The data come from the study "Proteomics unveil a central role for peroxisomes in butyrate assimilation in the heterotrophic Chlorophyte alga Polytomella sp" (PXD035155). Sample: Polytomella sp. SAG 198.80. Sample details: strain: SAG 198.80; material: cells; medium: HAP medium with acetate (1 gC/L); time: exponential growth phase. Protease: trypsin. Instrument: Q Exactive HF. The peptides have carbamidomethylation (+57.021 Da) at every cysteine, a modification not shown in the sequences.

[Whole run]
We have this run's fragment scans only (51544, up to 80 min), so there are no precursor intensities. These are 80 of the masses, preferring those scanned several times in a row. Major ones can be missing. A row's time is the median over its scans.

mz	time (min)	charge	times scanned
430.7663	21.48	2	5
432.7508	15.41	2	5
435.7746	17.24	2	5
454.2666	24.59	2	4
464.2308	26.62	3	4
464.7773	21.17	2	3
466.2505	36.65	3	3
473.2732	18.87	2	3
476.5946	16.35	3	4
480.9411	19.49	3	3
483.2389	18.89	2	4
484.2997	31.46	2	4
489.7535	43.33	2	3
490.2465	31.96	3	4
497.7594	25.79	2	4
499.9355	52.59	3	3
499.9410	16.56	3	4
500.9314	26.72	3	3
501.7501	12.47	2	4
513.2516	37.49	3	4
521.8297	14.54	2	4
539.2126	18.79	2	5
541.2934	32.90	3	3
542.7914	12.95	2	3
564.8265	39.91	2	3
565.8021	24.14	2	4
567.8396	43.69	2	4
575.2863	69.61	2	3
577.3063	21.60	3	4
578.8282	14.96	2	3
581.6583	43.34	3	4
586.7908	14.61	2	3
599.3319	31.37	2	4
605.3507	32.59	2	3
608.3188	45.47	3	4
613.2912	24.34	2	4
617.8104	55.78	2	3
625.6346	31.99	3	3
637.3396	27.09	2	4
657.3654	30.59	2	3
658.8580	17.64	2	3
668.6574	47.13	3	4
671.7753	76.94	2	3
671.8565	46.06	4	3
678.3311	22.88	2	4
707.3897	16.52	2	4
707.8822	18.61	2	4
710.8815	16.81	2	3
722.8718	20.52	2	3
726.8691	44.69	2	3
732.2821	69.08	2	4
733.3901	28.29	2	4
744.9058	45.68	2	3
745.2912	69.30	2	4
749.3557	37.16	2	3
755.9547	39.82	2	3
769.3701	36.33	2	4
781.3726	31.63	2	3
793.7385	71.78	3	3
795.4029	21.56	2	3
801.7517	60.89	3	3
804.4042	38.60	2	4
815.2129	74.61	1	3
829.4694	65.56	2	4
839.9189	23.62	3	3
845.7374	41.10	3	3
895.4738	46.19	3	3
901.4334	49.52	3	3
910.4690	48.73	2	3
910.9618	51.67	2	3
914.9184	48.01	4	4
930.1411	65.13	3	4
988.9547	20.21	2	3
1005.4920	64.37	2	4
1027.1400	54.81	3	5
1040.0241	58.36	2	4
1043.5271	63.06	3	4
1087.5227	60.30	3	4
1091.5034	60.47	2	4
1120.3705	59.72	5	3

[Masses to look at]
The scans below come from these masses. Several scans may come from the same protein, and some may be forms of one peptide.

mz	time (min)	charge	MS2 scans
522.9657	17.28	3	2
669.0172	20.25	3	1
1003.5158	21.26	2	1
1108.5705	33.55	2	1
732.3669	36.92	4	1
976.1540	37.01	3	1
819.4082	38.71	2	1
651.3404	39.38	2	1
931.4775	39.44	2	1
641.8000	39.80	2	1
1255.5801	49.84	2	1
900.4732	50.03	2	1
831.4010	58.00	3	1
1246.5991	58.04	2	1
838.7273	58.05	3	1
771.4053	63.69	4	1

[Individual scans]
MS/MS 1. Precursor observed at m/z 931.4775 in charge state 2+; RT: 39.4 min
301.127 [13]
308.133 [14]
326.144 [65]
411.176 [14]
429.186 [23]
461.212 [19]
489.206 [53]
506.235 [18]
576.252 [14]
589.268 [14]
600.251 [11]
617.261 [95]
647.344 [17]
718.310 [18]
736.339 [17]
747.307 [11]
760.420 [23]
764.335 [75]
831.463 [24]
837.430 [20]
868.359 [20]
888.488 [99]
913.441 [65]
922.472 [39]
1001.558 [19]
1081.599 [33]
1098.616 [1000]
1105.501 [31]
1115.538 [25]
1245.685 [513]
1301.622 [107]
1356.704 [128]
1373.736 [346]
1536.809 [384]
Matches:
- STHYQFPIGAISSIANR (0.99)
Explained peaks: 301.13 internal HY; 308.13 b3-H2O; 326.14 b3; 429.19 internal HYQ; 461.21 a4; 489.21 b4; 576.25 internal HYQF; 589.27 a5; 617.26 b5; 647.34 y6; 736.34 a6; 747.31 b6-NH3; 760.42 y7; 764.34 b6; 831.46 y8; 837.43 y15(2+); 888.49 y9; 922.47 prec-H2O(2+); 1001.56 y10; 1081.60 y11-NH3; 1098.62 y11; 1245.69 y12; 1356.70 y13-NH3; 1373.74 y13; 1536.81 y14

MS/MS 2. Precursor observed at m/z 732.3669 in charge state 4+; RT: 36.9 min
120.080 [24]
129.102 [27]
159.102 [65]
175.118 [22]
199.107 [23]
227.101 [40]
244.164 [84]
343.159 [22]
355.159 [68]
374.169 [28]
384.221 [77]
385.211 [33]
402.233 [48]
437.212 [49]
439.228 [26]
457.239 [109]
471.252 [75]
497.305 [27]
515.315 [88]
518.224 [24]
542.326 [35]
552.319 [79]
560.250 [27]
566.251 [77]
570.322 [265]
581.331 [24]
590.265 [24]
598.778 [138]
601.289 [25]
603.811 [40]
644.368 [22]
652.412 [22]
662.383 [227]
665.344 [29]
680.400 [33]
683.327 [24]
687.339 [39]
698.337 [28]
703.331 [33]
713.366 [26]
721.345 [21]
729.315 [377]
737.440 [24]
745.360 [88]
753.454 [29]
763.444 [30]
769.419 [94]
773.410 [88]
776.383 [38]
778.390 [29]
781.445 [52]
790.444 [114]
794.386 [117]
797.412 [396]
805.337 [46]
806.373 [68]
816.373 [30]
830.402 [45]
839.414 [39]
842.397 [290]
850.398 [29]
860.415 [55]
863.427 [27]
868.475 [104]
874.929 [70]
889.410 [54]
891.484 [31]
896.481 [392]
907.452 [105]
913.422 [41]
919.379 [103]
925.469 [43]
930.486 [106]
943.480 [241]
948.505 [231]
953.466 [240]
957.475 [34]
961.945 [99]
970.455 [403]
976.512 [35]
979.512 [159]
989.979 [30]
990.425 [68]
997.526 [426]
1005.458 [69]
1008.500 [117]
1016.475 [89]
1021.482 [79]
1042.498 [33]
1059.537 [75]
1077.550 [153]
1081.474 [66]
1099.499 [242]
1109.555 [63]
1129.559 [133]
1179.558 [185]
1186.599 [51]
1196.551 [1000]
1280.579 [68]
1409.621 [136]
Matches:
- IGGDKVPEFWGKPSSYTEGTQFLGTPK (0.99)
Explained peaks: 120.08 F immonium; 129.10 y1-H2O; 244.16 y2; 343.16 b4; 374.17 internal PEF; 384.22 y4-H2O; 385.21 y4-NH3; 402.23 y4; 471.25 b5; 497.31 y5-H2O; 515.32 y5; 542.33 a6; 552.32 b6-H2O; 560.25 internal PEFW; 570.32 b6; 644.37 y6-H2O; 662.38 y6; 745.36 internal PEFWGK; 773.41 y7-NH3; 790.44 y7; 874.93 b16(2+); 891.48 y8; 930.49 y9-H2O; 943.48 b9; 948.51 y9; 989.98 b18(2+); 1059.54 y10-H2O; 1077.55 y10; 1129.56 b10; 1186.60 b11

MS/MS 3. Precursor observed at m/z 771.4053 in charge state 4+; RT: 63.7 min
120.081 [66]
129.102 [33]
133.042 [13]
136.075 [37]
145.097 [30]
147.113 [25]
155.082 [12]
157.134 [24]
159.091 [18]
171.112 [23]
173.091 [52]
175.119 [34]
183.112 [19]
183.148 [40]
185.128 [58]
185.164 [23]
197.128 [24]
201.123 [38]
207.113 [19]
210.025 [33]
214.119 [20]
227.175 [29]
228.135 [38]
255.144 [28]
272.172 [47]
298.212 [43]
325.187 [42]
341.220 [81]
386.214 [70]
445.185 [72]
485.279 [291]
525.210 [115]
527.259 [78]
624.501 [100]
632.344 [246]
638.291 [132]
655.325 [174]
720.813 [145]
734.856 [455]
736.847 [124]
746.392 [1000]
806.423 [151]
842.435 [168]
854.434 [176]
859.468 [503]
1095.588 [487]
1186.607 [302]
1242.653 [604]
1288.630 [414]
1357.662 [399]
Matches:
- LGCNPIPGIEEVNIFKDDIVINFVNPR (0.90)
Explained peaks: 120.08 F immonium; 133.04 C(cam) immonium; 171.11 b2; 175.12 y1; 255.14 y2-NH3; 272.17 y2; 325.19 internal NPI; 386.21 y3; 445.19 b4; 485.28 y4; 525.21 b5-NH3; 632.34 y5; 638.29 b6-NH3; 655.33 b6; 746.39 y6; 859.47 y7

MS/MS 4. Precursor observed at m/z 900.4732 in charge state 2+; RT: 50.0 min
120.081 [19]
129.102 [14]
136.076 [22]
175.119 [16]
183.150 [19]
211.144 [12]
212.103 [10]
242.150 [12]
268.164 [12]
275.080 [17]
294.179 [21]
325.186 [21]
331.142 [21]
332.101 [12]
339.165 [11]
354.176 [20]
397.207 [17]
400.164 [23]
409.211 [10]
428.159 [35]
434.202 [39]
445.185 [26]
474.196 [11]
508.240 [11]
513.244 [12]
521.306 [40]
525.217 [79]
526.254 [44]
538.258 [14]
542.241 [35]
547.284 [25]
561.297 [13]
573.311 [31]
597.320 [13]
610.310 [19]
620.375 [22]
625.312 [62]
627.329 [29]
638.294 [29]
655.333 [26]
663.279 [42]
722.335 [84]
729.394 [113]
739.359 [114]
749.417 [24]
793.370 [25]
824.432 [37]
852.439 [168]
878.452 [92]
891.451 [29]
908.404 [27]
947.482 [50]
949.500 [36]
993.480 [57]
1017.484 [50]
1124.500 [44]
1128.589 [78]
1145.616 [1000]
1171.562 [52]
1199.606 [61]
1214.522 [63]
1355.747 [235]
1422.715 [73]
Matches:
- LGCNPIPGIEEVNIFK (0.99)
Explained peaks: 120.08 F immonium; 129.10 y1-H2O; 183.15 internal PI-CO; 211.14 internal PI; 212.10 internal NP; 268.16 internal IPG; 275.08 internal CN; 294.18 y2; 325.19 internal NPI; 331.14 b3; 332.10 internal GCN; 397.21 internal PGIE; 428.16 b4-NH3; 445.19 b4; 521.31 y4; 542.24 b5; 573.31 y10(2+); 620.38 y5; 638.29 b6-NH3; 749.42 y6; 878.45 y7; 1128.59 y10-NH3; 1145.62 y10; 1355.75 y12

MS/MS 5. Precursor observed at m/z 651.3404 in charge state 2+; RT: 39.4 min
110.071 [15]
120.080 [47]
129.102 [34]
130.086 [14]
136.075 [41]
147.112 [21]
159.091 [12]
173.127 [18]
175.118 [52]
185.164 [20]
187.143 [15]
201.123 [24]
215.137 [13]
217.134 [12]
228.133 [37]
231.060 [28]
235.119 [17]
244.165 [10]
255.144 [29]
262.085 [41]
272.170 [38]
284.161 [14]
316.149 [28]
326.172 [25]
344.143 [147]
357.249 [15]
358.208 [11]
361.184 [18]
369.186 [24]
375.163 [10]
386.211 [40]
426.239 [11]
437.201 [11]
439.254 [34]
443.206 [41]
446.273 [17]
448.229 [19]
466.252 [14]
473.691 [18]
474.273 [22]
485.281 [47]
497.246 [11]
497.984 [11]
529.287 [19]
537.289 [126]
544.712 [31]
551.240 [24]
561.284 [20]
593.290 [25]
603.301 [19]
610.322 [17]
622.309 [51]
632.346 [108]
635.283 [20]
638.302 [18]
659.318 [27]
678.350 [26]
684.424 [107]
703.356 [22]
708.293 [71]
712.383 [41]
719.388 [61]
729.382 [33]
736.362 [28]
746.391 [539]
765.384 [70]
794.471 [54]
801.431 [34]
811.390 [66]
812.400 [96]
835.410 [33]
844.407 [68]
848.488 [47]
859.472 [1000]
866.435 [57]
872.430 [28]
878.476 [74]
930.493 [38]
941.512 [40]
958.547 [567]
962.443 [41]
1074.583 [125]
Compared with scan 3, the neutral mass is about 1780.93 Da lighter. The peaks in common include scan 3's y1, y2, y3, y4, y5, y6 and y7.
Matches:
- DDIVINFVNPR (0.99)
Explained peaks: 120.08 F immonium; 175.12 y1; 228.13 internal IN; 231.06 b2; 255.14 y2-NH3; 272.17 y2; 316.15 a3; 344.14 b3; 361.18 internal NFV; 369.19 y3-NH3; 386.21 y3; 443.21 b4; 485.28 y4; 632.35 y5; 746.39 y6; 859.47 y7; 941.51 y8-NH3; 958.55 y8

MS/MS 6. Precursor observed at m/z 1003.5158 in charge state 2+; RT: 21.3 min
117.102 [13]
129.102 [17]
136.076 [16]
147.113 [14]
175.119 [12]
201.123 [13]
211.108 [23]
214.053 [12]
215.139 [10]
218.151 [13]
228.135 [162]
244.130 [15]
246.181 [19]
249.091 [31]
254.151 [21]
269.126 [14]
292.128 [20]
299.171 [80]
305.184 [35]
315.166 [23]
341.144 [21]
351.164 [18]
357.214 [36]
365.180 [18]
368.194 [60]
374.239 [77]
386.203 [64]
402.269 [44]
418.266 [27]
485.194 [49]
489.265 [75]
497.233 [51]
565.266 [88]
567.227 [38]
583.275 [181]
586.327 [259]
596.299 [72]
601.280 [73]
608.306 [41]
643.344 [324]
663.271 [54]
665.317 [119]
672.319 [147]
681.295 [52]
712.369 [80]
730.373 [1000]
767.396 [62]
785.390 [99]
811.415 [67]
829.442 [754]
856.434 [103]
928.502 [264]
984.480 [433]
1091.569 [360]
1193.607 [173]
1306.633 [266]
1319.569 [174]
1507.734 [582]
Matches:
- VQASLNSNTYVVSGPN[Deamidated]QVK (0.99)
Explained peaks: 129.10 y1-H2O; 136.08 Y immonium; 147.11 y1; 201.12 internal SL; 211.11 b2-NH3; 228.14 b2; 244.13 internal VSG; 246.18 y2; 299.17 b3; 315.17 internal SLN; 341.14 internal PN[Deamidated]Q; 357.21 y3-NH3; 368.19 b4-H2O; 374.24 y3; 386.20 b4; 489.27 y4; 586.33 y5; 596.30 b6-NH3; 643.34 y6; 712.37 y7-H2O; 730.37 y7; 829.44 y8; 928.50 y9; 1091.57 y10; 1507.73 y14

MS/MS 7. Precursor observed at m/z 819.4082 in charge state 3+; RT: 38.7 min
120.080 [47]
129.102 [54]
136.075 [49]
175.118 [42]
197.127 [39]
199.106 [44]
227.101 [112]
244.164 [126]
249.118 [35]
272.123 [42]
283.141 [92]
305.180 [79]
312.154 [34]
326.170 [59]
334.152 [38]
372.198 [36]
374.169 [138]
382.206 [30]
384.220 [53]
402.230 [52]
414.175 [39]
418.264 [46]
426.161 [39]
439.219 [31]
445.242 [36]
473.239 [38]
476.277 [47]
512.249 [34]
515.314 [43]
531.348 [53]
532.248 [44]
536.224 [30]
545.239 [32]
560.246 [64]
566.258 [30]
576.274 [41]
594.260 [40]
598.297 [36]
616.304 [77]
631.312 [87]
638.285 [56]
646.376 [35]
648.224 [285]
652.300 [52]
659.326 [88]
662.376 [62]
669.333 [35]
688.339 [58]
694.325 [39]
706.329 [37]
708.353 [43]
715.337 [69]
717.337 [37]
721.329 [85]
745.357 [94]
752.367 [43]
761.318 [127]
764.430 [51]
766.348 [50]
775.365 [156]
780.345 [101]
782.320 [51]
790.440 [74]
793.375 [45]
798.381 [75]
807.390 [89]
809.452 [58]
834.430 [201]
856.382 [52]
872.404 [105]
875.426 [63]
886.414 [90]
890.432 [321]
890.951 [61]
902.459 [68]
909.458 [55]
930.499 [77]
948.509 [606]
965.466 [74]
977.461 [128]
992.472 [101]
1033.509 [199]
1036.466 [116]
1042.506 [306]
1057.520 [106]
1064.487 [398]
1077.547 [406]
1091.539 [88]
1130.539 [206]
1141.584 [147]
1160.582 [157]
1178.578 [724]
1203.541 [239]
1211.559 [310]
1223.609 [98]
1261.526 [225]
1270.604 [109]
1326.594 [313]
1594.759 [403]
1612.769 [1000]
Compared with scan 2, this peptide measures about 470.24 Da lighter. Recurring here: that scan's y2, y4, y5, y6, y7, y9 and y10. Moved by the same mass: scan 2's b9 to 473.24 (b4 here).
Matches:
- VPEFWGKPSSYTEGTQFLGTPK (0.99)
Explained peaks: 120.08 F immonium; 129.10 y1-H2O; 136.08 Y immonium; 197.13 b2; 244.16 y2; 272.12 internal PSS; 326.17 b3; 372.20 internal WGK; 374.17 internal PEF; 384.22 y4-H2O; 402.23 y4; 445.24 a4; 473.24 b4; 515.31 y5; 560.25 internal PEFW; 662.38 y6; 706.33 y13-NH3(2+); 745.36 internal PEFWGK; 790.44 y7; 798.38 y15-NH3(2+); 890.43 y17-H2O(2+); 930.50 y9-H2O; 948.51 y9; 992.47 y18(2+); 1057.52 y19-NH3(2+); 1077.55 y10; 1130.54 y20(2+); 1160.58 y11-H2O; 1178.58 y11; 1594.76 y15-H2O; 1612.77 y15

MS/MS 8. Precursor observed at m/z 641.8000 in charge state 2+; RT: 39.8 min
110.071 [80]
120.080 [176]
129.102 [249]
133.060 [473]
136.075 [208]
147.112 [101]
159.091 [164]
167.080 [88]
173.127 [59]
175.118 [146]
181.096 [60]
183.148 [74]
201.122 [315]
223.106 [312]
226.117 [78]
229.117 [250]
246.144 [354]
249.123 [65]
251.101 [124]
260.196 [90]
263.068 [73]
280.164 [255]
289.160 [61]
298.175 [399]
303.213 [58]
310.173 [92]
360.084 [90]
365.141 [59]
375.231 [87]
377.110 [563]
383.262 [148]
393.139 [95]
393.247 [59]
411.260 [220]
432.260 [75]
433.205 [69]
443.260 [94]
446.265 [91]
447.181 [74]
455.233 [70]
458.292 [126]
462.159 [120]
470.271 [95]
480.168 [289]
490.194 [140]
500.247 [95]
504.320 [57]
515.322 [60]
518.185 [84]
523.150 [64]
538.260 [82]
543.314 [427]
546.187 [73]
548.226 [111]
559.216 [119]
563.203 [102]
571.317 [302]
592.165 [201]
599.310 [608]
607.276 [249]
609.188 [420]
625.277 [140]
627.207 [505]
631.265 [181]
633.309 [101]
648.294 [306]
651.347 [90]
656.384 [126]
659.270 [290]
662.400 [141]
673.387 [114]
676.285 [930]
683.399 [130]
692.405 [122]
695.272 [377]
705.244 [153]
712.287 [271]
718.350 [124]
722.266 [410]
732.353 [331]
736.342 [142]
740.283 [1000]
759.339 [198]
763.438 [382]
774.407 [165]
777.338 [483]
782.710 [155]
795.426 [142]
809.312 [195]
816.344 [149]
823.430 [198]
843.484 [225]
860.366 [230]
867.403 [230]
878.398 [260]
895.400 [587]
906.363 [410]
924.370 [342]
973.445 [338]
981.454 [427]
Matches:
- SYNDM[Oxidation]LPSILN (0.99)
Explained peaks: 133.06 y1; 136.08 Y immonium; 223.11 a2; 229.12 y2-NH3; 246.14 y2; 251.10 b2; 280.16 internal LPS-H2O; 298.18 internal LPS; 365.14 b3; 377.11 internal NDM[Oxidation]; 393.14 internal YND; 411.26 internal LPSI; 446.27 y4; 462.16 b4-H2O; 480.17 b4; 490.19 internal NDM[Oxidation]L; 543.31 y5; 563.20 b5-CH4SO; 609.19 b5-H2O; 627.21 b5; 656.38 y6; 676.29 b6-CH4SO; 712.29 a6; 722.27 b6-H2O; 740.28 b6; 906.36 b8-H2O; 924.37 b8

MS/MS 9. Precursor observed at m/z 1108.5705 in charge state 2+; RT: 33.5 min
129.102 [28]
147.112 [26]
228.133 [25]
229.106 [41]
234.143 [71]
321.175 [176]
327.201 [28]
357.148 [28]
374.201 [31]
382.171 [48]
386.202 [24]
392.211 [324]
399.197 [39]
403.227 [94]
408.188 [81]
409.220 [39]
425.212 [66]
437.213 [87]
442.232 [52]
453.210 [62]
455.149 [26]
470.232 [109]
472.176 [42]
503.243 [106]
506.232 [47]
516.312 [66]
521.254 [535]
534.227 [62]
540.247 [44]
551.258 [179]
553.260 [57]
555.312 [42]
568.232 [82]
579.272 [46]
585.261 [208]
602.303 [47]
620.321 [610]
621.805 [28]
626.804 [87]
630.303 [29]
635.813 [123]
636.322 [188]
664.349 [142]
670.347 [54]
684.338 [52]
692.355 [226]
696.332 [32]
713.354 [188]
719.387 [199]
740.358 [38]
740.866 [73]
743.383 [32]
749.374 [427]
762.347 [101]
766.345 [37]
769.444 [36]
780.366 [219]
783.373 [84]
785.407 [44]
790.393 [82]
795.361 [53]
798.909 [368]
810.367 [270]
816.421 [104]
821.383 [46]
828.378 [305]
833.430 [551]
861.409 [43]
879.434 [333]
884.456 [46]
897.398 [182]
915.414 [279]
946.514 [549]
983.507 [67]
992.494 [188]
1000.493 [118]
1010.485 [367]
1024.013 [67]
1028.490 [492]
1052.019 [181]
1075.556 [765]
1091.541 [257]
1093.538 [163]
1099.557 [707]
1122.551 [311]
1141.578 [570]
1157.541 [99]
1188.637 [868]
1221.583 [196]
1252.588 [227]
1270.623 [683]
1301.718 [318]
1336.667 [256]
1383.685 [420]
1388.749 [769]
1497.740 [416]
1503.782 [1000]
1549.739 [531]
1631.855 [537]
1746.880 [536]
Matches:
- IGNNADKDSLLELNVVEASSK (0.99)
Explained peaks: 129.10 y1-H2O; 147.11 y1; 228.13 internal LN; 234.14 y2; 321.18 y3; 327.20 internal LNV; 357.15 internal GNNA; 374.20 y4-H2O; 382.17 b4-NH3; 392.21 y4; 399.20 b4; 453.21 b5-NH3; 470.23 b5; 503.24 y5-H2O; 506.23 b10-NH3(2+); 521.25 y5; 568.23 b6-NH3; 585.26 b6; 602.30 y6-H2O; 620.32 y6; 626.80 b12-H2O(2+); 635.81 b12(2+); 692.36 b13(2+); 696.33 b7-NH3; 713.35 b7; 719.39 y7; 740.87 b14-NH3(2+); 743.38 y14-H2O(2+); 749.37 b14(2+); 790.39 b15-NH3(2+); 798.91 b15(2+); 810.37 b8-H2O; 828.38 b8; 833.43 y8; 897.40 b9-H2O; 915.41 b9; 946.51 y9; 1000.49 a10; 1010.49 b10-H2O; 1028.49 b10; 1052.02 y20(2+); 1075.56 y10; 1099.56 prec-H2O(2+); 1141.58 b11; 1188.64 y11; 1270.62 b12; 1301.72 y12; 1383.69 b13; 1388.75 y13; 1497.74 b14; 1503.78 y14; 1631.86 y15; 1746.88 y16

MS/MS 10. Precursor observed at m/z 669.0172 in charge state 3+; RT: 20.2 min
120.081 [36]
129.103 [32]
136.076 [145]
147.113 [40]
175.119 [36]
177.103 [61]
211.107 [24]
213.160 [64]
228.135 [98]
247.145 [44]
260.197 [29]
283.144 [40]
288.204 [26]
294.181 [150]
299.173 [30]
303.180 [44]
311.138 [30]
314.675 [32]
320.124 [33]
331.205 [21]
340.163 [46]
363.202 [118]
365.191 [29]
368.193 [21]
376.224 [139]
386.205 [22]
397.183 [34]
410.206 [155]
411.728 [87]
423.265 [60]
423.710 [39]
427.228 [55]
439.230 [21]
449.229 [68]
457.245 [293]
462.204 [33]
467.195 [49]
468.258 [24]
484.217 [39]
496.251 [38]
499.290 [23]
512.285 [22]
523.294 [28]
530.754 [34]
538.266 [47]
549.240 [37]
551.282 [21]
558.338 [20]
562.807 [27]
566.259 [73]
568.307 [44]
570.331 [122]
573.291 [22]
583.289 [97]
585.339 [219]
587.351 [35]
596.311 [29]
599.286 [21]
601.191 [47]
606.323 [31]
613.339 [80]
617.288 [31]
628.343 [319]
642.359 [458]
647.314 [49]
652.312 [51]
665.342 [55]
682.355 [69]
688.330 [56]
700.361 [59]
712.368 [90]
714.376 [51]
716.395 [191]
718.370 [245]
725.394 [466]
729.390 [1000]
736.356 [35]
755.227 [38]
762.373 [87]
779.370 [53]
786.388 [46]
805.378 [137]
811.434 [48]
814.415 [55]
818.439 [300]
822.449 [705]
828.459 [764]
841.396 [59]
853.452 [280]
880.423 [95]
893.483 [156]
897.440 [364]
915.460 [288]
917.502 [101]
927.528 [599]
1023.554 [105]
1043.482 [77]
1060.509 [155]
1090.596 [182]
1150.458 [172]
Relative to scan 6, this peptide measures about 0.99 Da lighter. Shared peaks include that scan's b2, b3, b4 and y1. Moved by the same mass: that scan's y5 to 585.34, y6 to 642.36, y7 to 729.39, y8 to 828.46, y9 to 927.53.
Matches:
- VQASLNSNTYVVSGPNQVK (0.99)
Explained peaks: 129.10 y1-H2O; 136.08 Y immonium; 147.11 y1; 211.11 b2-NH3; 228.14 b2; 299.17 b3; 340.16 internal PNQ; 368.19 b4-H2O; 386.21 b4; 397.18 internal GPNQ; 439.23 internal PNQV; 499.29 b5; 568.31 y5-NH3; 585.34 y5; 613.34 b6; 642.36 y6; 682.36 b7-H2O; 700.36 b7; 712.37 y7-NH3; 729.39 y7; 811.43 y8-NH3; 814.42 b8; 828.46 y8; 897.44 b9-H2O; 915.46 b9; 927.53 y9; 1060.51 b10-H2O; 1090.60 y10

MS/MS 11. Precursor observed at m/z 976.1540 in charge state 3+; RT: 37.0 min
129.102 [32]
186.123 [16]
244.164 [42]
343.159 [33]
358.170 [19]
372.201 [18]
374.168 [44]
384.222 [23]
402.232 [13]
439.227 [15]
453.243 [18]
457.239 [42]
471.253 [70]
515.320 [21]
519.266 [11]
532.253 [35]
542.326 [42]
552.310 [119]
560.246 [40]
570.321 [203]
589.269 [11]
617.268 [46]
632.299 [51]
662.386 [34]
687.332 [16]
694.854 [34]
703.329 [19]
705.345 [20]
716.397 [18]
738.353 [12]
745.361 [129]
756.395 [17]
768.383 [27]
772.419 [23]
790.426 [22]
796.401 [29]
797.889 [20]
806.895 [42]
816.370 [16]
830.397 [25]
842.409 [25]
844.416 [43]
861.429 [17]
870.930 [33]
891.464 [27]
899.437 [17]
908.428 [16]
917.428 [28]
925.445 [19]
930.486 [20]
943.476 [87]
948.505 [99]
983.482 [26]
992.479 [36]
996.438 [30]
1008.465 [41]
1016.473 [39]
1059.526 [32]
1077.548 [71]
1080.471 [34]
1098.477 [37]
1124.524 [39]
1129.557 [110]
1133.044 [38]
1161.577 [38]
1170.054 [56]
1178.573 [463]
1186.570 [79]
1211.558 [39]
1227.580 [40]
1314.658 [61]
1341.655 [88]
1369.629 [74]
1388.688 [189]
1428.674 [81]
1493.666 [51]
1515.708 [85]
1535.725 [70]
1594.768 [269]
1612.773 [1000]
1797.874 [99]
Same neutral mass as scan 2, at another charge and at about the same time. The peaks in common include that scan's b10, y2, y4, y5, y6, y7, y9 and y10.
Matches:
- IGGDKVPEFWGKPSSYTEGTQFLGTPK (0.99)
Explained peaks: 129.10 y1-H2O; 186.12 internal GK; 244.16 y2; 343.16 b4; 358.17 internal GGDK; 372.20 internal WGK; 374.17 internal PEF; 384.22 y4-H2O; 402.23 y4; 453.24 b5-H2O; 471.25 b5; 515.32 y5; 519.27 internal FWGK; 542.33 a6; 552.31 b6-H2O; 560.25 internal PEFW; 570.32 b6; 617.27 internal PEFWG; 662.39 y6; 745.36 internal PEFWGK; 772.42 y7-H2O; 790.43 y7; 796.40 b8; 797.89 y15-H2O(2+); 806.90 y15(2+); 870.93 y16(2+); 899.44 y17(2+); 925.45 b17(2+); 930.49 y9-H2O; 943.48 b9; 948.51 y9; 983.48 y18-H2O(2+); 992.48 y18(2+); 1059.53 y10-H2O; 1077.55 y10; 1124.52 b21-NH3(2+); 1129.56 b10; 1133.04 b21(2+); 1161.58 y11-NH3; 1170.05 y21-H2O(2+); 1178.57 y11; 1186.57 b11; 1314.66 b12; 1341.66 y12; 1428.67 y13; 1515.71 y14; 1594.77 y15-H2O; 1612.77 y15; 1797.87 y17

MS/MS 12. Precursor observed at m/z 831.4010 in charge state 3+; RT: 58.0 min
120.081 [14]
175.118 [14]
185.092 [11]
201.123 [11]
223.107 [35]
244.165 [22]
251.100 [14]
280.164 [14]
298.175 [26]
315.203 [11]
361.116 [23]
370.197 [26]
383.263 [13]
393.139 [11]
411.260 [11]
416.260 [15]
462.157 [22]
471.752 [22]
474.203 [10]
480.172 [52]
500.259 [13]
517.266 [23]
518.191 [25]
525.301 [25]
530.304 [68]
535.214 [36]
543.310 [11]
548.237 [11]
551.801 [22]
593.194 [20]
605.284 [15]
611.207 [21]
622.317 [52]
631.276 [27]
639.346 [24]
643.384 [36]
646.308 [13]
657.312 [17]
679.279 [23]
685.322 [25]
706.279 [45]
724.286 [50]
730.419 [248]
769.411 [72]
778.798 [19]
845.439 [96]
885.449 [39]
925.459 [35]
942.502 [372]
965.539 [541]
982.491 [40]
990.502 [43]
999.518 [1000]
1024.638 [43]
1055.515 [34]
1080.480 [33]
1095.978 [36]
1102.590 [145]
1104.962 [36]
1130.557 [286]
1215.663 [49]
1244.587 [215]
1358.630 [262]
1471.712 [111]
Matches:
- SYNDMLPSILNNMGPDSLNQLR (0.99)
Explained peaks: 175.12 y1; 185.09 internal PS; 201.12 internal SI; 223.11 a2; 251.10 b2; 280.16 internal LPS-H2O; 298.18 internal LPS; 361.12 internal NDM; 393.14 internal YND; 411.26 internal LPSI; 416.26 y3; 462.16 b4-H2O; 471.75 y8(2+); 480.17 b4; 500.26 y9(2+); 525.30 internal PSILN; 530.30 y4; 593.19 b5-H2O; 611.21 b5; 639.35 internal PSILNN; 643.38 y5; 706.28 b6-H2O; 724.29 b6; 730.42 y6; 845.44 y7; 925.46 y8-NH3; 942.50 y8; 982.49 y9-NH3; 999.52 y9; 1055.52 y19-H2O(2+); 1130.56 y10; 1244.59 y11; 1358.63 y12; 1471.71 y13

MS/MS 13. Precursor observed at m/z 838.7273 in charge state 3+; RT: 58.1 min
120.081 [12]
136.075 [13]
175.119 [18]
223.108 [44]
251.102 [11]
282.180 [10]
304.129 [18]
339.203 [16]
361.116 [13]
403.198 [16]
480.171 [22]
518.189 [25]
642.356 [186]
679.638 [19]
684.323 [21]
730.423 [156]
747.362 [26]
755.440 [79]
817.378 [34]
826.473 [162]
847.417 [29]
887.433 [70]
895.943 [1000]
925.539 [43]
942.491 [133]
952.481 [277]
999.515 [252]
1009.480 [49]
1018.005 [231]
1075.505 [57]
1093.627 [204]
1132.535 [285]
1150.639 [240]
Matches: unassigned

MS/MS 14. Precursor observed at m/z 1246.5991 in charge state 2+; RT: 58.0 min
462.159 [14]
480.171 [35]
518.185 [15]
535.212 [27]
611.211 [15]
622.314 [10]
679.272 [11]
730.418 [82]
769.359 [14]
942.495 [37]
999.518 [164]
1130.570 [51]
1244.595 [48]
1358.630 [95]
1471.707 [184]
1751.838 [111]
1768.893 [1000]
The same neutral mass as scan 12, at another charge and at about the same time. The peaks in common include scan 12's b4, b5, y6, y8, y9, y11 and y12.
Matches:
- SYNDMLPSILNNMGPDSLNQLR (0.90)
Explained peaks: 462.16 b4-H2O; 480.17 b4; 611.21 b5; 730.42 y6; 942.50 y8; 999.52 y9; 1244.60 y11; 1358.63 y12; 1768.89 y16

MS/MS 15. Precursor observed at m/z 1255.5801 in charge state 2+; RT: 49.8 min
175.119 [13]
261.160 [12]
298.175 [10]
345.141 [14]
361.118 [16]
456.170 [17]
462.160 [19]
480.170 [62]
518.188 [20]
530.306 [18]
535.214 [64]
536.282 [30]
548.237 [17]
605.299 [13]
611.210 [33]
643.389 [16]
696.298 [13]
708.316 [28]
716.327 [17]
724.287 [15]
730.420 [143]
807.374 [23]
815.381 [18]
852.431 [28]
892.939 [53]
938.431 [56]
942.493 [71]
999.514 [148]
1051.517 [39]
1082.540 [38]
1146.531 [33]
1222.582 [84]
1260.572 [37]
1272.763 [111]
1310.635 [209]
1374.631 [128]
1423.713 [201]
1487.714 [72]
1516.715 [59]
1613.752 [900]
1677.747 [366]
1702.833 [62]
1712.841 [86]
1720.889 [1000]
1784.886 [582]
Matches:
- SYNDMLPSILNNM[Oxidation]GPDSLNQLR with an M+2 precursor (0.99)
Explained peaks: 175.12 y1; 298.18 internal LPS; 361.12 internal NDM; 462.16 b4-H2O; 480.17 b4; 530.31 y4; 611.21 b5; 643.39 y5; 696.30 a6; 724.29 b6; 730.42 y6; 892.94 y16(2+); 942.49 y8; 999.51 y9; 1146.53 y10; 1222.58 prec-CH4SO(2+); 1260.57 y11; 1310.64 y12-CH4SO; 1374.63 y12; 1423.71 y13-CH4SO; 1487.71 y13; 1720.89 y16-CH4SO; 1784.89 y16

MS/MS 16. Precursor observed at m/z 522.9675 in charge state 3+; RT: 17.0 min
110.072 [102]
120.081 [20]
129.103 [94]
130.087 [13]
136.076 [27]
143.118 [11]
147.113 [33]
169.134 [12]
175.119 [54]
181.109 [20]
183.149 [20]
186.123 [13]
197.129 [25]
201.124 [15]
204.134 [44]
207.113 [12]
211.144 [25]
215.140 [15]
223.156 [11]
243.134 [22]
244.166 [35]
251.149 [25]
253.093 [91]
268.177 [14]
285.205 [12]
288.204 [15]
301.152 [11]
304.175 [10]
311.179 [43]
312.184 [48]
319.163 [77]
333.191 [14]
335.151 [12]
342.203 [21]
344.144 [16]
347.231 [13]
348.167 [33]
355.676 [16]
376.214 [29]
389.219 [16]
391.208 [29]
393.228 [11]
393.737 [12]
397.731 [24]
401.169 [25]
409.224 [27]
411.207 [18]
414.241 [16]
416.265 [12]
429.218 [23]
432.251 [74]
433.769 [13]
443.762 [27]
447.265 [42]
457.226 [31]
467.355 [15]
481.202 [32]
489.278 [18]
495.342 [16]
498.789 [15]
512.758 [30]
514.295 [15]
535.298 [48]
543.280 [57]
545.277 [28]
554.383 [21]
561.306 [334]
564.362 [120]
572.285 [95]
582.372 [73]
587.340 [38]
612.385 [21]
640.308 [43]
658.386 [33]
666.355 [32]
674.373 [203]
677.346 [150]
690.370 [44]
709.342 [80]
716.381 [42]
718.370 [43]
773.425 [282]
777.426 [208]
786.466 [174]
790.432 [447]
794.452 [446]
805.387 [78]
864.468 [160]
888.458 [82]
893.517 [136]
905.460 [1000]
Matches:
- KRPLSPDVIEIDGK (0.99)
Explained peaks: 129.10 y1-H2O; 130.09 y1-NH3; 147.11 y1; 186.12 y2-H2O; 204.13 y2; 268.18 b2-NH3; 285.21 b2; 301.15 y3-H2O; 319.16 y3; 342.20 internal VIE; 389.22 b7-NH3(2+); 397.73 b7(2+); 414.24 y4-H2O; 432.25 y4; 447.27 b8(2+); 495.34 b4; 543.28 y5-H2O; 564.36 b5-H2O; 582.37 b5; 674.37 y6; 777.43 b7-NH3; 794.45 b7; 888.46 y8; 893.52 b8

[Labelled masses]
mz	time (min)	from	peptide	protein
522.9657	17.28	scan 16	KRPLSPDVIEIDGK	Uncharacterized protein (A0A7S0YT11)
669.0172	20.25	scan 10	VQASLNSNTYVVSGPNQVK	Nascent polypeptide-associated complex subunit beta (A0A6U0WIK2)
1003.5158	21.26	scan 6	VQASLNSNTYVVSGPN[Deamidated]QVK	Nascent polypeptide-associated complex subunit beta (A0A6U0WIK2)
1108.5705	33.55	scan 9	IGNNADKDSLLELNVVEASSK	Uncharacterized protein (A0A7S0YT11)
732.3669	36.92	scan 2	IGGDKVPEFWGKPSSYTEGTQFLGTPK	Uncharacterized protein (A0A7S0YT11)
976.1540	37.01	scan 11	IGGDKVPEFWGKPSSYTEGTQFLGTPK	Uncharacterized protein (A0A7S0YT11)
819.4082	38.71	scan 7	VPEFWGKPSSYTEGTQFLGTPK	Uncharacterized protein (A0A7S0YT11)
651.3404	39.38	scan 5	DDIVINFVNPR	Nascent polypeptide-associated complex subunit beta (A0A6U0WIK2)
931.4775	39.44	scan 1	STHYQFPIGAISSIANR	Uncharacterized protein (A0A7S0YT11)
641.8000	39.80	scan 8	SYNDM[Oxidation]LPSILN	Nascent polypeptide-associated complex subunit beta (A0A6U0WIK2)
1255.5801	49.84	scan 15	SYNDMLPSILNNM[Oxidation]GPDSLNQLR with an M+2 precursor	Nascent polypeptide-associated complex subunit beta (A0A6U0WIK2)
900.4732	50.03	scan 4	LGCNPIPGIEEVNIFK	Nascent polypeptide-associated complex subunit beta (A0A6U0WIK2)
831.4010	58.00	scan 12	SYNDMLPSILNNMGPDSLNQLR	Nascent polypeptide-associated complex subunit beta (A0A6U0WIK2)
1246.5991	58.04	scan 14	SYNDMLPSILNNMGPDSLNQLR	Nascent polypeptide-associated complex subunit beta (A0A6U0WIK2)
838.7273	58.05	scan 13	unknown	-
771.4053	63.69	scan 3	LGCNPIPGIEEVNIFKDDIVINFVNPR	Nascent polypeptide-associated complex subunit beta (A0A6U0WIK2)

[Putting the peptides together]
- Scans 1, 2, 7, 9, 11 and 16: 5 peptides of Uncharacterized protein (PPAR00522_LOCUS21716, A0A7S0YT11, Polytomella parva). These scans cover residues 40-66, 74-104 and 169-189 of its 205 residues.
- Scans 3, 4, 5, 6, 8, 10, 12, 14 and 15: 6 peptides of Nascent polypeptide-associated complex subunit beta (PPAR00522_LOCUS12989, A0A6U0WIK2, Polytomella parva). These scans cover residues 46-113 of its 150 residues.